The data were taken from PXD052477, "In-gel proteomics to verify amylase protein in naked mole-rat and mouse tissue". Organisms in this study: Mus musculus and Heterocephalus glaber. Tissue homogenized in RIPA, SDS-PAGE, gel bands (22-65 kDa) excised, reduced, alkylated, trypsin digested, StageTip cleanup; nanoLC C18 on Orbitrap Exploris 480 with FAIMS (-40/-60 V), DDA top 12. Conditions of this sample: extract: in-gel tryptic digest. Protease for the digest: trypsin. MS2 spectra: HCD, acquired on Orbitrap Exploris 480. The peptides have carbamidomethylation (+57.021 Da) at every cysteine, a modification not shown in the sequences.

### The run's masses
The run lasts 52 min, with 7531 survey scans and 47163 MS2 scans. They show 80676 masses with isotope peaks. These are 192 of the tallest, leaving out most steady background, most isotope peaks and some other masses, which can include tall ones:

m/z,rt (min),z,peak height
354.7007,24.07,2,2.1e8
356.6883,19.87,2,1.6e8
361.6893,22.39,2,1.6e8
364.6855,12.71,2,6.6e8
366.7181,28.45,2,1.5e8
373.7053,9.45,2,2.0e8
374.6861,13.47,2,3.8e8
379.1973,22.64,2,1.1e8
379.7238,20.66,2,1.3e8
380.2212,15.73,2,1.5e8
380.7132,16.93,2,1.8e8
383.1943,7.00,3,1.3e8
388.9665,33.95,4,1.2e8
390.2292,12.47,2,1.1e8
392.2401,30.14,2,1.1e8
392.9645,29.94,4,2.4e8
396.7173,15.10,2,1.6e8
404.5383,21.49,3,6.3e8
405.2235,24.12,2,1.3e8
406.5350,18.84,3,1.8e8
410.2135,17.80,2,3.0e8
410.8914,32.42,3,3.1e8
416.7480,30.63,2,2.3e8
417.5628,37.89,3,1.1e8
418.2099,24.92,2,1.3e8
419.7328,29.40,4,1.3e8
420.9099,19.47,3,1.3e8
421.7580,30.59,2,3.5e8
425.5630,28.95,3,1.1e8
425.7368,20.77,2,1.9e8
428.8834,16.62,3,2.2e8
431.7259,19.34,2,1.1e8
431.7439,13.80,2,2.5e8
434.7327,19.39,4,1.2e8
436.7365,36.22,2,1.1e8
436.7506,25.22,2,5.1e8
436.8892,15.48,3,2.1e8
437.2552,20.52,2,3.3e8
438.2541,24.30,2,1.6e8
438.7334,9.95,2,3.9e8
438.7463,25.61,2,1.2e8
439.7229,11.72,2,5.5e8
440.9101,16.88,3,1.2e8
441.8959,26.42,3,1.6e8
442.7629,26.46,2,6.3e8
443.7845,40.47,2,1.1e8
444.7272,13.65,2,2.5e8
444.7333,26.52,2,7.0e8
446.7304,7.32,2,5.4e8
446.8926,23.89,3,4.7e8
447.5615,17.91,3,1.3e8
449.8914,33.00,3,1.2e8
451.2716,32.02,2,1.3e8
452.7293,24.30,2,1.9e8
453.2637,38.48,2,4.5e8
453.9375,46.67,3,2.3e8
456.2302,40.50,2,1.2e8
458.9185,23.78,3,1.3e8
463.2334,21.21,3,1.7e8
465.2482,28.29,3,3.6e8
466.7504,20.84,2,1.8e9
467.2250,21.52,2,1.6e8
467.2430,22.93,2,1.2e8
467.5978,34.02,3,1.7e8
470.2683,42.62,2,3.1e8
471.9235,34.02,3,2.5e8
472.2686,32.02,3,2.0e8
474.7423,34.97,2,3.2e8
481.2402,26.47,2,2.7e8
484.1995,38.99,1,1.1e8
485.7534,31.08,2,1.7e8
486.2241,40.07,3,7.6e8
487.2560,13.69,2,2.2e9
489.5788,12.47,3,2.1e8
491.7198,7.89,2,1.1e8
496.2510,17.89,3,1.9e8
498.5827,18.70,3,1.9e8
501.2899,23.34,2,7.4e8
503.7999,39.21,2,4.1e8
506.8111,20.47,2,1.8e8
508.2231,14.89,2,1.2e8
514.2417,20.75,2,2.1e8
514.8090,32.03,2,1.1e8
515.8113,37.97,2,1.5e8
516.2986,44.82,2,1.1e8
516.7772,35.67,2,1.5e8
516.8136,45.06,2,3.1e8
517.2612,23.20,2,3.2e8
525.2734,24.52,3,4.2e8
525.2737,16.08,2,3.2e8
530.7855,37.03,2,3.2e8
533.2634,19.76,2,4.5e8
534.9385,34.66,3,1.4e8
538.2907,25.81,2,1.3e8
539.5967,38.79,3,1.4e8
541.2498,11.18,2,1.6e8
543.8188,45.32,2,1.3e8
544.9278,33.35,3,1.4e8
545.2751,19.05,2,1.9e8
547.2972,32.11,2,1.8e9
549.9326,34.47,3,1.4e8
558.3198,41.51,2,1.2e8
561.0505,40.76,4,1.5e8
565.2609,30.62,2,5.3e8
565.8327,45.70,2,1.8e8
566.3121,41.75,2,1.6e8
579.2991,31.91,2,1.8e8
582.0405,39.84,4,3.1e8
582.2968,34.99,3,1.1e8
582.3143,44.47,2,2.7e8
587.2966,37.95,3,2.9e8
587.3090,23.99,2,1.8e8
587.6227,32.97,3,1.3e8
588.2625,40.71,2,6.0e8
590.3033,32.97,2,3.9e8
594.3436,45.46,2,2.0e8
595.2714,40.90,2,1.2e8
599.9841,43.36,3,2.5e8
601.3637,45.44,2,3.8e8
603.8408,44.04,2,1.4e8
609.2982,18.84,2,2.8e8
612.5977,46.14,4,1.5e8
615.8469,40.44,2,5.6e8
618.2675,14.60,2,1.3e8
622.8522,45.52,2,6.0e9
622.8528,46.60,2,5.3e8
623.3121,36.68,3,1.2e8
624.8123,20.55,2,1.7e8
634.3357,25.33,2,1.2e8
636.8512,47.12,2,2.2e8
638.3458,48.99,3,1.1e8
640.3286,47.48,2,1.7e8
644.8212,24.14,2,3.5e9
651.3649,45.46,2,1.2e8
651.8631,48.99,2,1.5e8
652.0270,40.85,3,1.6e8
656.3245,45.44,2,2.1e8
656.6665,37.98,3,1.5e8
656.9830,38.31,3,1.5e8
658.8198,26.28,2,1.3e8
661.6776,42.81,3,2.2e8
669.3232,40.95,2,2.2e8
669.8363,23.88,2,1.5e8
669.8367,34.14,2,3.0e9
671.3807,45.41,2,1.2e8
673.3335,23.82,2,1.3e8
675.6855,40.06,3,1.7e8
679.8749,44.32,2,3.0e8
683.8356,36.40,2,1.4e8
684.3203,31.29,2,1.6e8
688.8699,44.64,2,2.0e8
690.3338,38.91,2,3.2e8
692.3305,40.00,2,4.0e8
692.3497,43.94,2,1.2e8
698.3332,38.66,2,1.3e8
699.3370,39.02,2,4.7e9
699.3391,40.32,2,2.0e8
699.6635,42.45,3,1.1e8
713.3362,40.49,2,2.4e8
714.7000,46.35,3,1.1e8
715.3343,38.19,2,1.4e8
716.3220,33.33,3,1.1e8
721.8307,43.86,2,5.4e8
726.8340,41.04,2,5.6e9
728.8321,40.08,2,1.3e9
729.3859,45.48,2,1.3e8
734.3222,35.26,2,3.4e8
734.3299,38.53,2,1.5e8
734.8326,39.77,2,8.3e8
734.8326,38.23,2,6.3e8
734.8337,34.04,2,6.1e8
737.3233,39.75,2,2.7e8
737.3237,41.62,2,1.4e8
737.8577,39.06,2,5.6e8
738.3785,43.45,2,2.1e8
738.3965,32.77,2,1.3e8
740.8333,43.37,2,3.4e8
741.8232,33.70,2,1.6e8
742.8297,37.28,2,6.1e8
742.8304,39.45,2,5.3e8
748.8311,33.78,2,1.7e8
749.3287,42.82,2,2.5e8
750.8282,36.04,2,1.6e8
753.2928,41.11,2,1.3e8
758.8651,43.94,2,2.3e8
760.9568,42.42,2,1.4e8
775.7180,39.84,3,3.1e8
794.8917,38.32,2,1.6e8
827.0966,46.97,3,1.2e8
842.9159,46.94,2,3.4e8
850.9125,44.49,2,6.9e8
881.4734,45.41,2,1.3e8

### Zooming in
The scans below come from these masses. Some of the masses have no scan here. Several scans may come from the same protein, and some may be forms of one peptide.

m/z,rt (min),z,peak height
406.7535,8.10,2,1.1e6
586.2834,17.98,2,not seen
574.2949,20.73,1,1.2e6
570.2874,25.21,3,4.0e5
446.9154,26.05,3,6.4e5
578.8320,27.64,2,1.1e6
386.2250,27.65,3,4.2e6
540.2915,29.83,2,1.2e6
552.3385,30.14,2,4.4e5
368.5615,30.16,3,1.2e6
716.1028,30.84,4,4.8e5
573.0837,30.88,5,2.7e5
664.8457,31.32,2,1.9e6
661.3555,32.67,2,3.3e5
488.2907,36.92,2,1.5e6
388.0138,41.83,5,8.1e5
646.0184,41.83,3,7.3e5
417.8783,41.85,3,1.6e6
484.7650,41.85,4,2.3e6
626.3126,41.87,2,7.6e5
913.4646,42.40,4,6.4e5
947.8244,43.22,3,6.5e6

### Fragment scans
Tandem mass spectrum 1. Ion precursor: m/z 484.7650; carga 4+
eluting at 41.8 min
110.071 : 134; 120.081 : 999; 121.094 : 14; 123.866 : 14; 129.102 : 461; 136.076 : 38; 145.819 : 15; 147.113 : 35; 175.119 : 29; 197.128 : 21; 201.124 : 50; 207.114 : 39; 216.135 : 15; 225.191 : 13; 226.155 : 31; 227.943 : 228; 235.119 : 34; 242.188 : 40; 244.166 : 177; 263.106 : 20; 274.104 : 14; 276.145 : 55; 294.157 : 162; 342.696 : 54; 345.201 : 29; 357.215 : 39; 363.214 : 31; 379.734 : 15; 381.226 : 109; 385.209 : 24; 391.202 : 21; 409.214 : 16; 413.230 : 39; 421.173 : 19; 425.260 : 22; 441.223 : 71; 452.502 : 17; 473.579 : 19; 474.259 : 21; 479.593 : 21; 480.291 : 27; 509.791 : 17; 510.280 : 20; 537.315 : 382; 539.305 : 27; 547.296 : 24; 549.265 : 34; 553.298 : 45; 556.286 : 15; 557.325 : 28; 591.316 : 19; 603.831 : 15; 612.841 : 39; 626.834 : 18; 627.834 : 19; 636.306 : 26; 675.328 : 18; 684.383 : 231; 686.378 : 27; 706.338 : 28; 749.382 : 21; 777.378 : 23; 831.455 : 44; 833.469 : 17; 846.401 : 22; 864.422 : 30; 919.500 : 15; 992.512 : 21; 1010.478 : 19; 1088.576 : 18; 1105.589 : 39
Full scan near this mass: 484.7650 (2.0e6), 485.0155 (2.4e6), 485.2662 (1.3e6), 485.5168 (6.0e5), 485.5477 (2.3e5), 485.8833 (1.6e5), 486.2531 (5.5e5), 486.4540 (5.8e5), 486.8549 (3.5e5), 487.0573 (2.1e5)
Interpretation: LKDLSKFDASFFGVHPK - 99%
From: Fatty acid synthase (FASN, A0A0N8EUW9, Heterocephalus glaber)
Fragment matches: 147.11 y1 +K; 244.17 y2 +P; 381.23 y3 +H; 480.29 y4 +V; 537.32 y5 +G; 684.38 y6 +F; 342.70 y6^2; 831.46 y7 +F; 242.19 b2 +LK; 357.22 b3 +D; 557.33 b5 +LS; 474.26 b8^2 +KFD; 1105.59 b10 +AS; 553.30 b10^2; 626.83 b11^2 +F; 129.10 y1-H2O; 226.16 y2-H2O; 363.21 y3-H2O; 1088.58 b10-NH3; 201.12 LS internal; 216.14 SK internal; 235.12 HP internal; 274.10 DAS internal; 294.16 GVH internal; 391.20 KFD internal; 421.17 FDAS internal; 441.22 FGVH internal; 110.07 immonium H; 120.08 immonium F

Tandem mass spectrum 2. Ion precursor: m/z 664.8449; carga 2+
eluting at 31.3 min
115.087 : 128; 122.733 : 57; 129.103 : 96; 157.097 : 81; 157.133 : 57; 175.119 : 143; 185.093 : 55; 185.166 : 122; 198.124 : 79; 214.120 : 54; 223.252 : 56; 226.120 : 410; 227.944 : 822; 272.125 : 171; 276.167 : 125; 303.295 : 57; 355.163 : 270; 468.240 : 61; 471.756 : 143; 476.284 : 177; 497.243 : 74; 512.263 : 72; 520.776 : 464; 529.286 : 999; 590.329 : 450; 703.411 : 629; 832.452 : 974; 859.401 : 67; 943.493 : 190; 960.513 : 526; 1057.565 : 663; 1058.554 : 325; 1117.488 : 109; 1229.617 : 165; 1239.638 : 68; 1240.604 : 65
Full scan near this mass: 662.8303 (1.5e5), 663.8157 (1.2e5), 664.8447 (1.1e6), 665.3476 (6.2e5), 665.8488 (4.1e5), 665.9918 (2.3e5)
Interpretation: VGDPQELNSITR - 99%
From: Fatty acid synthase (FASN, A0A0N8EUW9, Heterocephalus glaber)
Fragment matches: 175.12 y1 +R; 276.17 y2 +T; 476.28 y4 +SI; 590.33 y5 +N; 703.41 y6 +L; 832.45 y7 +E; 960.51 y8 +Q; 1057.57 y9 +P; 529.29 y9^2; 1229.62 y11 +GD; 157.10 b2 +VG; 272.13 b3 +D; 943.49 y8-NH3; 471.76 y8-H2O^2; 520.78 y9-NH3^2; 129.10 a2; 198.12 PQ-CO internal; 226.12 PQ internal; 355.16 PQE internal

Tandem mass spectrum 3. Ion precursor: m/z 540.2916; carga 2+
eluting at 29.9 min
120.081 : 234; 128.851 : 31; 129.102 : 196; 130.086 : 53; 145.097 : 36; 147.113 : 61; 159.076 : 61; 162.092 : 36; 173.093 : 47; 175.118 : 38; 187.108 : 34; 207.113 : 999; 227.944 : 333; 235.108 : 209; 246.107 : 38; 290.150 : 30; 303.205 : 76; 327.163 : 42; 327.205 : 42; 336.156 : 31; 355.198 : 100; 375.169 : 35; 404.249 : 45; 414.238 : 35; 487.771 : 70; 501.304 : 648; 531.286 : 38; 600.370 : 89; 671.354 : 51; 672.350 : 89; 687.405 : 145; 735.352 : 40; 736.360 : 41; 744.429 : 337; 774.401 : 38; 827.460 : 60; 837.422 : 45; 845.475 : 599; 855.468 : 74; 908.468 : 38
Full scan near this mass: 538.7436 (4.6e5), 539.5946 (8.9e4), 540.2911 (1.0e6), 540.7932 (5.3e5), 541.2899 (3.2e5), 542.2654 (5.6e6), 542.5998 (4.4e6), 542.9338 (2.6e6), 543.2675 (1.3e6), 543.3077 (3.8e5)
Interpretation: SFTGSVPTGVK - 99%
From: 4-trimethylaminobutyraldehyde dehydrogenase (Aldh9a1, Q9JLJ2, Mus musculus)
Fragment matches: 147.11 y1 +K; 303.21 y3 +GV; 404.25 y4 +T; 501.30 y5 +P; 600.37 y6 +V; 687.41 y7 +S; 744.43 y8 +G; 845.48 y9 +T; 235.11 b2 +SF; 336.16 b3 +T; 129.10 y1-H2O; 130.09 y1-NH3; 827.46 y9-H2O; 414.24 y9-H2O^2; 487.77 y10-H2O^2; 375.17 b4-H2O; 207.11 a2; 531.29 precursor-H2O^2; 159.08 TG internal; 187.11 SV internal; 246.11 TGS internal; 355.20 VPTG internal; 120.08 immonium F

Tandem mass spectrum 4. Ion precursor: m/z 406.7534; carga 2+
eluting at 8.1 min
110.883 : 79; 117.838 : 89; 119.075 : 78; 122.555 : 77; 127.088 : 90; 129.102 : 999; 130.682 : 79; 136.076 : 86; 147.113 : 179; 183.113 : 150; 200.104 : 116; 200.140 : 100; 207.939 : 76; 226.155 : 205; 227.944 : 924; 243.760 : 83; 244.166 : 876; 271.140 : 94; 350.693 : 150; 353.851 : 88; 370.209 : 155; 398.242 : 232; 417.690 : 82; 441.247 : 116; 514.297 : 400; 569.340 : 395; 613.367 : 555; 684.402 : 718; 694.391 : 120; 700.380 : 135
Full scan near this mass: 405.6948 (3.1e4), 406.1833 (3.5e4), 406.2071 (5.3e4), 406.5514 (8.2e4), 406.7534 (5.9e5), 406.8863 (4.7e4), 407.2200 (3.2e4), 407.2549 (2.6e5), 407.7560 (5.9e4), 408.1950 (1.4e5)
Interpretation: KAVGAAAPK - 99%
From: Histone H1.2 (HIST1H1C, A0A0P6J7Y1, Heterocephalus glaber)
Fragment matches: 147.11 y1 +K; 244.17 y2 +P; 514.30 y6; 613.37 y7 +V; 684.40 y8 +A; 200.14 b2 +KA; 569.34 b7; 129.10 y1-H2O; 226.16 y2-H2O; 183.11 b2-NH3; 398.24 precursor-NH3^2; 200.10 GAA internal; 271.14 GAAA internal

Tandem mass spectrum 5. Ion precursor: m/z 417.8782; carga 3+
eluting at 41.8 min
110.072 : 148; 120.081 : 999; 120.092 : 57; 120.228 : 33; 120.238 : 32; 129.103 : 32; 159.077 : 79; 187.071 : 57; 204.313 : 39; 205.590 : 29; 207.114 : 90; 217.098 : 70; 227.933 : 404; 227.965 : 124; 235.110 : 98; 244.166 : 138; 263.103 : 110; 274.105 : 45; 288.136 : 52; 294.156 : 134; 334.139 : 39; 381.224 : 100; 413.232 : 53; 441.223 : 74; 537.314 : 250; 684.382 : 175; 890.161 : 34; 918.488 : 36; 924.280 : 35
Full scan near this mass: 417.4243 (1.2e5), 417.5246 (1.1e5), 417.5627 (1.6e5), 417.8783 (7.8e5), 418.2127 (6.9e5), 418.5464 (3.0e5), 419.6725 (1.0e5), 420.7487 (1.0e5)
Against scan 1, the neutral mass is about 684.42 Da lighter. The peaks in common include scan 1's y2, y3, y5 and y6.
Interpretation: FDASFFGVHPK - 99%
From: Fatty acid synthase (FASN, A0A0N8EUW9, Heterocephalus glaber)
Fragment matches: 244.17 y2 +PK; 381.22 y3 +H; 537.31 y5 +GV; 684.38 y6 +F; 918.49 y8 +SF; 263.10 b2 +FD; 334.14 b3 +A; 129.10 y1-H2O; 235.11 a2; 159.08 AS internal; 187.07 DA internal; 274.11 DAS internal; 294.16 GVH internal; 441.22 FGVH internal; 110.07 immonium H; 120.08 immonium F

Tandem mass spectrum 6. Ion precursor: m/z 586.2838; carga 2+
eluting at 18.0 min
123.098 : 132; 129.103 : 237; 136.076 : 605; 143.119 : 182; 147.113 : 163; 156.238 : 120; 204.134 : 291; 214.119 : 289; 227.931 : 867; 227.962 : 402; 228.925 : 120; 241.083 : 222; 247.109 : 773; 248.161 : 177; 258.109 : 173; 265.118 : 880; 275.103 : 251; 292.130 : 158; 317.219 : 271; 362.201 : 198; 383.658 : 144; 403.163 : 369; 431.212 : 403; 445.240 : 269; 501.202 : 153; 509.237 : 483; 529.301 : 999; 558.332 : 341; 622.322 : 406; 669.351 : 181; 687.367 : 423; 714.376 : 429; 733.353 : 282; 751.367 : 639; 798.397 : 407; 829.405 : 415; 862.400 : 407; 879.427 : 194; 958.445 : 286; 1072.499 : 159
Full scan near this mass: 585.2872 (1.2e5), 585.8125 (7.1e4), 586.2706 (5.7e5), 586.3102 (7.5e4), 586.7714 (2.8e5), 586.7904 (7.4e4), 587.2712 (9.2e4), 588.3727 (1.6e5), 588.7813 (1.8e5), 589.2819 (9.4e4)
Interpretation: VNEDGQPDLGK - 99%
From: Cytochrome c oxidase assembly factor 7 (SELRC1, G5AUI9, Heterocephalus glaber)
Fragment matches: 147.11 y1 +K; 204.13 y2 +G; 317.22 y3 +L; 529.30 y5 +PD; 714.38 y7 +GQ; 829.41 y8 +D; 958.45 y9 +E; 1072.50 y10 +N; 214.12 b2 +VN; 129.10 y1-H2O

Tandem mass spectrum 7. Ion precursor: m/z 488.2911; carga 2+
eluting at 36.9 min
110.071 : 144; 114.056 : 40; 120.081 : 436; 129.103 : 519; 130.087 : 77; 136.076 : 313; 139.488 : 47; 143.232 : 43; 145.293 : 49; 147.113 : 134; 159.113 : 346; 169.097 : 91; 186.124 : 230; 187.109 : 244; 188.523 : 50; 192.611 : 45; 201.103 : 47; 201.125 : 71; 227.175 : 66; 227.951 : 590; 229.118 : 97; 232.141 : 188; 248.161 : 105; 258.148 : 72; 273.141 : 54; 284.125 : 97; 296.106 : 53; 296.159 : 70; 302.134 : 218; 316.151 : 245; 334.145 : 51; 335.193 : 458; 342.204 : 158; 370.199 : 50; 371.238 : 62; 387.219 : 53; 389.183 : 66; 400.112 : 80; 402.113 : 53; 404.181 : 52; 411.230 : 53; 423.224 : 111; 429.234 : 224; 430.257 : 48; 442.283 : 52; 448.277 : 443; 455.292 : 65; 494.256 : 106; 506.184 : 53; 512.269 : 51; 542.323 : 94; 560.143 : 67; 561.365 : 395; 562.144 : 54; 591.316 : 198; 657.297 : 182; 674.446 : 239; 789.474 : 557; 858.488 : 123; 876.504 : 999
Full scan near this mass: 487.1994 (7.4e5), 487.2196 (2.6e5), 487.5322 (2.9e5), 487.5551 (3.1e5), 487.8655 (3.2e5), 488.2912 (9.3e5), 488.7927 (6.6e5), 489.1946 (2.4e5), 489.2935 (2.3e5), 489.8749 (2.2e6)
Interpretation: VSDLLLSTK - 99%
From: Fatty acid synthase (FASN, A0A0N8EUW9, Heterocephalus glaber)
Fragment matches: 147.11 y1 +K; 248.16 y2 +T; 335.19 y3 +S; 448.28 y4 +L; 561.37 y5 +L; 674.45 y6 +L; 789.47 y7 +D; 876.50 y8 +S; 187.11 b2 +VS; 302.13 b3 +D; 129.10 y1-H2O; 130.09 y1-NH3; 858.49 y8-H2O; 169.10 b2-H2O; 284.13 b3-H2O; 159.11 a2; 201.13 LS internal; 227.18 LL internal; 229.12 DL internal; 316.15 SDL internal; 342.20 DLL internal; 429.23 SDLL internal

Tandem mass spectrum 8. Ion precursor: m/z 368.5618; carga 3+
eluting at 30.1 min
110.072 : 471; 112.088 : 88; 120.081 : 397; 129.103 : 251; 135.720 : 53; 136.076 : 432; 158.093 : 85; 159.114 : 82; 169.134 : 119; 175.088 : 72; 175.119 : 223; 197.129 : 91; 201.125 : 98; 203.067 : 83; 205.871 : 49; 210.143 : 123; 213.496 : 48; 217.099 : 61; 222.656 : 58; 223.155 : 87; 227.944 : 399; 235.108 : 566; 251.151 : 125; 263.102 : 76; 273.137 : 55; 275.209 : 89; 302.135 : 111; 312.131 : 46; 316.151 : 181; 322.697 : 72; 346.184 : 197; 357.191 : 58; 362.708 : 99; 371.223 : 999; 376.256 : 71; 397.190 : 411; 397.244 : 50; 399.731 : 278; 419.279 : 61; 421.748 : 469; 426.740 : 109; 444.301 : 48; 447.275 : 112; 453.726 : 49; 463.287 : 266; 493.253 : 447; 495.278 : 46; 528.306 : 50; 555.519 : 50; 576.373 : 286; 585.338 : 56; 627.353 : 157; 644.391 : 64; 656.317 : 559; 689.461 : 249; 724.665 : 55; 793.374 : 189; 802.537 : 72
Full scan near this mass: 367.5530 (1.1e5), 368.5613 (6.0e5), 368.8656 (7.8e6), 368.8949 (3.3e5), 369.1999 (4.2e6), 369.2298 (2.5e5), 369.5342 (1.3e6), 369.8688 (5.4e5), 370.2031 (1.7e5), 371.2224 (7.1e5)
Compared with scan 7, this peptide measures about 128.10 Da heavier. The peaks in common include scan 7's b3. Shifted by that mass: scan 7's y1 to 275.21 (y2 here), y2 to 376.26 (y3 here), y3 to 463.29 (y4 here), y4 to 576.37 (y5 here), y5 to 689.46 (y6 here).
Interpretation: VSDLLLSTKK - 90%
From: Fatty acid synthase (FASN, A0A0N8EUW9, Heterocephalus glaber)
Fragment matches: 275.21 y2 +KK; 376.26 y3 +T; 463.29 y4 +S; 576.37 y5 +L; 689.46 y6 +L; 802.54 y7 +L; 302.14 b3 +VSD; 528.31 b5 +LL; 129.10 y1-H2O; 159.11 a2

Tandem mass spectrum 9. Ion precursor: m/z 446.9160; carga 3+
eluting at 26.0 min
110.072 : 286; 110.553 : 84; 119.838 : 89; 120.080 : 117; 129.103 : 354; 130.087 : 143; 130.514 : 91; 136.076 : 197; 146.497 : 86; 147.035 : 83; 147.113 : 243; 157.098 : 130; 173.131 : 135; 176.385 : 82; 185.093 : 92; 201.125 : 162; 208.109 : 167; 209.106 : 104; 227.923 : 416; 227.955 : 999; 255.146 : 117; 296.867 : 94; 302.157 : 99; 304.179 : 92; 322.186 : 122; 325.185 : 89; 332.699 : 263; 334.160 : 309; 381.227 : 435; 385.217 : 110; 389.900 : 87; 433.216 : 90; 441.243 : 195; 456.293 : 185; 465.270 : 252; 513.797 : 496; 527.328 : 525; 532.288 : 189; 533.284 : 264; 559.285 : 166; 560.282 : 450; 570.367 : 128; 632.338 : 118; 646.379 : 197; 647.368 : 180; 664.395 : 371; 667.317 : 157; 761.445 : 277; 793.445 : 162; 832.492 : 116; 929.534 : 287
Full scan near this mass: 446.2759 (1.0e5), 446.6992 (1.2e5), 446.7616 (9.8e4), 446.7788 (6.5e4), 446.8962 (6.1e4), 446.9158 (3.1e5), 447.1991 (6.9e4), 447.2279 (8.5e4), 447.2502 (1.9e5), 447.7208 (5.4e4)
Interpretation: QPSPPAPHAALPR - 99%
From: Fatty acid synthase (FASN, A0A0N8EUW9, Heterocephalus glaber)
Fragment matches: 456.29 y4; 527.33 y5 +A; 664.40 y6 +H; 332.70 y6^2; 761.45 y7 +P; 381.23 y7^2; 832.49 y8 +A; 929.53 y9 +P; 465.27 y9^2; 513.80 y10^2 +P; 255.15 y2-NH3; 647.37 y6-NH3; 208.11 b2-H2O; 560.28 b6-H2O; 433.22 b9-H2O^2; 441.24 precursor-NH3^3; 157.10 PS-CO internal; 185.09 PS internal; 209.11 HA internal; 110.07 immonium H

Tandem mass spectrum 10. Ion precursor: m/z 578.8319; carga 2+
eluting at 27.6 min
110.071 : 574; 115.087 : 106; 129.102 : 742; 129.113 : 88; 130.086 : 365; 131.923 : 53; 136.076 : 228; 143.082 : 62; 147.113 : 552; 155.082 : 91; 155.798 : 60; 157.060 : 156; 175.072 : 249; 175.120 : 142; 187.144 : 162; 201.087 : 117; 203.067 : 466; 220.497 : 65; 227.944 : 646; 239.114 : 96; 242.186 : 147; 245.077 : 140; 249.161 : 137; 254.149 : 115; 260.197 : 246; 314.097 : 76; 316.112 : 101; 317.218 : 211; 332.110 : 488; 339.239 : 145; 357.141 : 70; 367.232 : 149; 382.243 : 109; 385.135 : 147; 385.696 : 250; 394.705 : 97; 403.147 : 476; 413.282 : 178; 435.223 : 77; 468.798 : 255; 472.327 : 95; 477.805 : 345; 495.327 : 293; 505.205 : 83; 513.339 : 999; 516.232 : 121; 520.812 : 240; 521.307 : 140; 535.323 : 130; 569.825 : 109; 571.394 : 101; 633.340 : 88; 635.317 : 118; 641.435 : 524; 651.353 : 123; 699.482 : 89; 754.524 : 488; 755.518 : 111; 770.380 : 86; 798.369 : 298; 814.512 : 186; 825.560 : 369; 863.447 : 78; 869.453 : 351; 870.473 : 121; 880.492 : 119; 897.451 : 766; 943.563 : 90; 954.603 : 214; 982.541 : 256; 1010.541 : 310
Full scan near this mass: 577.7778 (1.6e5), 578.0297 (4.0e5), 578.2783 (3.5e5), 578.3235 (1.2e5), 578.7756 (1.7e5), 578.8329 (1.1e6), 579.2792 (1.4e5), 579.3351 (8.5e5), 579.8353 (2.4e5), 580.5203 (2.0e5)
Interpretation: SDEALKPVGLK - 99%
From: Fatty acid synthase (FASN, A0A0N8EUW9, Heterocephalus glaber)
Fragment matches: 147.11 y1 +K; 260.20 y2 +L; 317.22 y3 +G; 513.34 y5 +PV; 641.44 y6 +K; 754.52 y7 +L; 825.56 y8 +A; 413.28 y8^2; 954.60 y9 +E; 477.81 y9^2; 535.32 y10^2 +D; 203.07 b2 +SD; 332.11 b3 +E; 403.15 b4 +A; 516.23 b5 +L; 1010.54 b10; 129.10 y1-H2O; 130.09 y1-NH3; 242.19 y2-H2O; 468.80 y9-H2O^2; 314.10 b3-H2O; 385.14 b4-H2O; 175.07 a2; 569.83 precursor-H2O^2; 201.09 EA internal; 245.08 DE internal; 254.15 PVG internal; 339.24 LKP internal; 367.23 PVGL internal; 382.24 KPVG internal

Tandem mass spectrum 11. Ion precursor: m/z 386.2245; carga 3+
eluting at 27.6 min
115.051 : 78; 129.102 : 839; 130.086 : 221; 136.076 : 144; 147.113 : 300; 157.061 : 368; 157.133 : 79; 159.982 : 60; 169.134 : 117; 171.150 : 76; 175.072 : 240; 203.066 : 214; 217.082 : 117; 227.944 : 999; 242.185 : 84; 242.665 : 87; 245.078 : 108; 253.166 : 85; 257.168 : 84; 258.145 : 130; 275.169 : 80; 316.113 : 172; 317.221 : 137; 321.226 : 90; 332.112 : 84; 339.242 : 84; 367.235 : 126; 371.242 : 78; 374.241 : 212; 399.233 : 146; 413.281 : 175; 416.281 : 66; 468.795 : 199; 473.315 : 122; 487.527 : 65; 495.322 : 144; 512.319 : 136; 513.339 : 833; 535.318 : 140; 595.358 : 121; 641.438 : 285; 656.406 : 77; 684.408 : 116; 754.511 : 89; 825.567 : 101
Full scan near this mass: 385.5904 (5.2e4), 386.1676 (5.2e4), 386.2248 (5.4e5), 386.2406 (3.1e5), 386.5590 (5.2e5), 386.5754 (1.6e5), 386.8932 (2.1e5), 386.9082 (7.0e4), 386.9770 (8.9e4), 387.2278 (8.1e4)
The same neutral mass as scan 10, at another charge and at about the same time. The peaks in common include scan 10's y1, y3, y5, y6, y7, y8, y8^2 and y10^2.
Interpretation: SDEALKPVGLK - 99%
From: Fatty acid synthase (FASN, A0A0N8EUW9, Heterocephalus glaber)
Fragment matches: 147.11 y1 +K; 317.22 y3 +GL; 416.28 y4 +V; 513.34 y5 +P; 641.44 y6 +K; 321.23 y6^2; 754.51 y7 +L; 825.57 y8 +A; 413.28 y8^2; 535.32 y10^2 +DE; 203.07 b2 +SD; 332.11 b3 +E; 129.10 y1-H2O; 130.09 y1-NH3; 242.19 y2-H2O; 468.80 y9-H2O^2; 175.07 a2; 316.11 DEA internal; 339.24 LKP internal; 367.24 PVGL internal

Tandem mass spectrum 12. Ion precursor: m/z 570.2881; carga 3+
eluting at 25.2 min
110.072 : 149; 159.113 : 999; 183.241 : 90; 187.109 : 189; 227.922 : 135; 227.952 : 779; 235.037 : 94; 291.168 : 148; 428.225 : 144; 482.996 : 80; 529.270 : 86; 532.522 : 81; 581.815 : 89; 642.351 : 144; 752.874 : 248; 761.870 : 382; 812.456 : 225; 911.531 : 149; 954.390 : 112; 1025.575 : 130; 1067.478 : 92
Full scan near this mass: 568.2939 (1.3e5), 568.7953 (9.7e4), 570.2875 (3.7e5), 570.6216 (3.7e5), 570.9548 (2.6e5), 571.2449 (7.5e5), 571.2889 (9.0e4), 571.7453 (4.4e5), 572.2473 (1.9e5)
Interpretation: SVEACHNVGLLTHSGK - 99%
From: Cytochrome c oxidase assembly factor 7 (SELRC1, G5AUI9, Heterocephalus glaber)
Fragment matches: 291.17 y3 +SGK; 428.23 y4 +H; 529.27 y5 +T; 642.35 y6 +L; 812.46 y8 +GL; 911.53 y9 +V; 1025.58 y10 +N; 581.82 y11^2 +H; 761.87 y14^2 +EAC; 187.11 b2 +SV; 1067.48 b10; 752.87 y14-H2O^2; 159.11 a2; 110.07 immonium H

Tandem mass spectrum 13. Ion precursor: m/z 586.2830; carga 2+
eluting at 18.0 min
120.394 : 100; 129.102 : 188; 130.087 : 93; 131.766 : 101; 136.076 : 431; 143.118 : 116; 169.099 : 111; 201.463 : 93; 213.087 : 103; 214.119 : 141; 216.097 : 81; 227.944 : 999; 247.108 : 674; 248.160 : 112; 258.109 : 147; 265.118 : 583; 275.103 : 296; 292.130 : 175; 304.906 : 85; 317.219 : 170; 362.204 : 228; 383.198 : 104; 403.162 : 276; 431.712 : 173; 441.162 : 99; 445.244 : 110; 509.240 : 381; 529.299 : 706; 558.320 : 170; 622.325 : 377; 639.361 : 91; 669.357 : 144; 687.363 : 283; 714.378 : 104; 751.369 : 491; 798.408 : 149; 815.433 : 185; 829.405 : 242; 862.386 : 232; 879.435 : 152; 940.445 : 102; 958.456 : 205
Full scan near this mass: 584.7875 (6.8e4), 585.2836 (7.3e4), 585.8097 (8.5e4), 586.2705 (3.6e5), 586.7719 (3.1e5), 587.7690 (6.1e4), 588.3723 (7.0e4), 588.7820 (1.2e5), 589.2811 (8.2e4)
Same precursor as scan 6 and at about the same time. Shared peaks include that scan's b2, y3, y5, y7, y8 and y9.
Interpretation: VNEDGQPDLGK - 99%
From: Cytochrome c oxidase assembly factor 7 (SELRC1, G5AUI9, Heterocephalus glaber)
Fragment matches: 317.22 y3 +LGK; 529.30 y5 +PD; 714.38 y7 +GQ; 829.41 y8 +D; 958.46 y9 +E; 214.12 b2 +VN; 129.10 y1-H2O; 130.09 y1-NH3; 940.45 y9-H2O; 441.16 b4-NH3

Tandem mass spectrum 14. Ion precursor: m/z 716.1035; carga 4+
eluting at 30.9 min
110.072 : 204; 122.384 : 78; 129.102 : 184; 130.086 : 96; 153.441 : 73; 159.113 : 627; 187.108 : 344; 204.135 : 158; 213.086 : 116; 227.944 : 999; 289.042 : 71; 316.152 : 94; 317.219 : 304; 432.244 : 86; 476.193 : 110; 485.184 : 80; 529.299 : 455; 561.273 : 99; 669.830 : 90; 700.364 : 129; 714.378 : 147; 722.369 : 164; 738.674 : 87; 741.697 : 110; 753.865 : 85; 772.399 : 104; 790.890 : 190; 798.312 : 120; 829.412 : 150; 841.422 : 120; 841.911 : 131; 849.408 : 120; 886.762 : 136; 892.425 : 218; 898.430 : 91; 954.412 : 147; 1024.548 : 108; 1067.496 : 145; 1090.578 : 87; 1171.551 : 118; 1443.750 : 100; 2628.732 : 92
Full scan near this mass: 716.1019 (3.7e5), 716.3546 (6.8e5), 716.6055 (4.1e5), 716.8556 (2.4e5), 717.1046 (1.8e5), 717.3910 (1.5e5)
Relative to scan 6, this peptide measures about 1689.83 Da heavier. Recurring here: scan 6's y2, y3, y5, y7 and y8.
Interpretation: SVEACHNVGLLTHSGKVNEDGQPDLGK - 99%
From: Cytochrome c oxidase assembly factor 7 (SELRC1, G5AUI9, Heterocephalus glaber)
Fragment matches: 204.14 y2 +GK; 317.22 y3 +L; 159.11 y3^2; 432.24 y4 +D; 529.30 y5 +P; 714.38 y7 +GQ; 829.41 y8 +D; 1171.55 y11 +VNE; 722.37 y14^2 +SGK; 790.89 y15^2 +H; 841.42 y16^2 +T; 561.27 y16^3; 772.40 y22^3; 849.41 y24^3 +AC; 892.43 y25^3 +E; 187.11 b2 +SV; 316.15 b3 +E; 798.31 b7; 954.41 b9 +VG; 1067.50 b10 +L; 886.76 b25^3; 129.10 y1-H2O; 130.09 y1-NH3; 669.83 y13-H2O^2; 213.09 PD internal; 110.07 immonium H

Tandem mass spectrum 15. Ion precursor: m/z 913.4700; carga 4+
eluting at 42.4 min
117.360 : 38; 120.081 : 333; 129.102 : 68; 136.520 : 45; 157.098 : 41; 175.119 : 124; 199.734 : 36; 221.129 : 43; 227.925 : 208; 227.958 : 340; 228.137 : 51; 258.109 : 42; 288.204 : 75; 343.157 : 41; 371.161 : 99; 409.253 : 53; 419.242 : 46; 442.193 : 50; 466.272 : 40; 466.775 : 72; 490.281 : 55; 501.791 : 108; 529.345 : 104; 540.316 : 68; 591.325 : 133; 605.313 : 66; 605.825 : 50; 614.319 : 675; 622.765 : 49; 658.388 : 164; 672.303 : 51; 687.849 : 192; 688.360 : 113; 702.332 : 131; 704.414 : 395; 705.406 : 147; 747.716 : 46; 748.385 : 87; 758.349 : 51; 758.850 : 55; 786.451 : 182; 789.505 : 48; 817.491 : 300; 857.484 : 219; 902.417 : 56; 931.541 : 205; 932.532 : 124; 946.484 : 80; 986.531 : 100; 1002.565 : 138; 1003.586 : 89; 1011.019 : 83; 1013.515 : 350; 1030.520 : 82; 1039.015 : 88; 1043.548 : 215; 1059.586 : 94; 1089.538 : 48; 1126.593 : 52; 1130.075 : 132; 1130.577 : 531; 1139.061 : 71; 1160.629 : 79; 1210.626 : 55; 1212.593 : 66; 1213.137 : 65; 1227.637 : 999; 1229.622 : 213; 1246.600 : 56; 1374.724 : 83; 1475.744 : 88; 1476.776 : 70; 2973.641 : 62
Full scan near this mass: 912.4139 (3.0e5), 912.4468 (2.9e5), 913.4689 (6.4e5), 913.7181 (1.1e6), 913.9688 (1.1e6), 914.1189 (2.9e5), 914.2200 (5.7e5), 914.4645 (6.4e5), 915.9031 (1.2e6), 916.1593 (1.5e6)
Interpretation: RVYATILNAGTNTDGSKEQGVTFPSGEAQEQLIR - 99%
From: Fatty acid synthase (FASN, A0A0N8EUW9, Heterocephalus glaber)
Fragment matches: 175.12 y1 +R; 288.20 y2 +I; 529.35 y4 +QL; 658.39 y5 +E; 786.45 y6 +Q; 857.48 y7 +A; 986.53 y8 +E; 1043.55 y9 +G; 1130.58 y10 +S; 1227.64 y11 +P; 614.32 y11^2; 1374.72 y12 +F; 687.85 y12^2; 1475.74 y13 +T; 419.24 b3 +RVY; 490.28 b4 +A; 591.33 b5 +T; 704.41 b6 +I; 817.49 b7 +L; 409.25 b7^2; 931.54 b8 +N; 466.27 b8^2; 1002.57 b9 +A; 501.79 b9^2; 1059.59 b10 +G; 1160.63 b11 +T; 688.36 b13^2 +NT; 946.48 b18^2; 1039.02 b20^2 +QG; 1139.06 b22^2 +VT; 1212.59 b23^2 +F; 1210.63 y11-NH3; 605.31 y11-H2O^2; 120.08 b2-NH3^2; 1030.52 b20-NH3^2; 1130.08 b22-H2O^2; 129.10 GV-CO internal; 157.10 GV internal; 258.11 EQ internal; 442.19 PSGEA internal

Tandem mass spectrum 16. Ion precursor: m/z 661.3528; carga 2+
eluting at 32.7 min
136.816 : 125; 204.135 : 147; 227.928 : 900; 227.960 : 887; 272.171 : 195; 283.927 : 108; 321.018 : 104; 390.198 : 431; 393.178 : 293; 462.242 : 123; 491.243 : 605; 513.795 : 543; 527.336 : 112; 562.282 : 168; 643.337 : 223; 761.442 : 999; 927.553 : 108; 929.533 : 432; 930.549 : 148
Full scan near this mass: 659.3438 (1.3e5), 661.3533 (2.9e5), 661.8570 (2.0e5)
Compared with scan 9, the neutral mass is about 17.04 Da lighter. The peaks in common include that scan's y5, y7, y9 and y10^2.
Interpretation: [Gln->pyro-Glu]-QPSPPAPHAALPR - 90%
From: Fatty acid synthase (FASN, A0A0N8EUW9, Heterocephalus glaber)
Fragment matches: 272.17 y2 +PR; 527.34 y5 +AAL; 761.44 y7 +PH; 929.53 y9 +PA; 513.80 y10^2 +P; 393.18 b4

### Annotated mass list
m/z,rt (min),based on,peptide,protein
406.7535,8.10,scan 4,KAVGAAAPK,HIST1H1C
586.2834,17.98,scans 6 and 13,VNEDGQPDLGK,SELRC1
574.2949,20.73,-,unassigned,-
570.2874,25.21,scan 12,SVEACHNVGLLTHSGK,SELRC1
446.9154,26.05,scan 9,QPSPPAPHAALPR,FASN
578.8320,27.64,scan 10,SDEALKPVGLK,FASN
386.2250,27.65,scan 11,SDEALKPVGLK,FASN
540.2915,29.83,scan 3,SFTGSVPTGVK,Aldh9a1
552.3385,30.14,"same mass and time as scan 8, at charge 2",VSDLLLSTKK,FASN
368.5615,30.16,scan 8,VSDLLLSTKK,FASN
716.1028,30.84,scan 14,SVEACHNVGLLTHSGKVNEDGQPDLGK,SELRC1
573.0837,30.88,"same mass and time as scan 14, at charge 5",SVEACHNVGLLTHSGKVNEDGQPDLGK,SELRC1
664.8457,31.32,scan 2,VGDPQELNSITR,FASN
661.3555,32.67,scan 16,[Gln->pyro-Glu]-QPSPPAPHAALPR,FASN
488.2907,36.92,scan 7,VSDLLLSTK,FASN
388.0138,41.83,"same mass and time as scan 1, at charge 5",LKDLSKFDASFFGVHPK,FASN
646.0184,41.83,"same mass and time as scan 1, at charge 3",LKDLSKFDASFFGVHPK,FASN
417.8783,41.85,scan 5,FDASFFGVHPK,FASN
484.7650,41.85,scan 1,LKDLSKFDASFFGVHPK,FASN
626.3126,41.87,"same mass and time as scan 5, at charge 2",FDASFFGVHPK,FASN
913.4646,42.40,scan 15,RVYATILNAGTNTDGSKEQGVTFPSGEAQEQLIR,FASN
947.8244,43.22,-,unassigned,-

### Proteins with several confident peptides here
- Scans 1, 2, 5, 7, 8, 9, 10, 11, 15 and 16: 8 peptides of Fatty acid synthase (FASN, A0A0N8EUW9, Heterocephalus glaber). These scans cover residues 54-70, 241-274, 299-310, 410-422 and 523-543 of its 2506 residues.
- Scans 6, 12, 13 and 14: 3 peptides of Cytochrome c oxidase assembly factor 7 (SELRC1, G5AUI9, Heterocephalus glaber). These scans cover residues 107-133 of its 231 residues.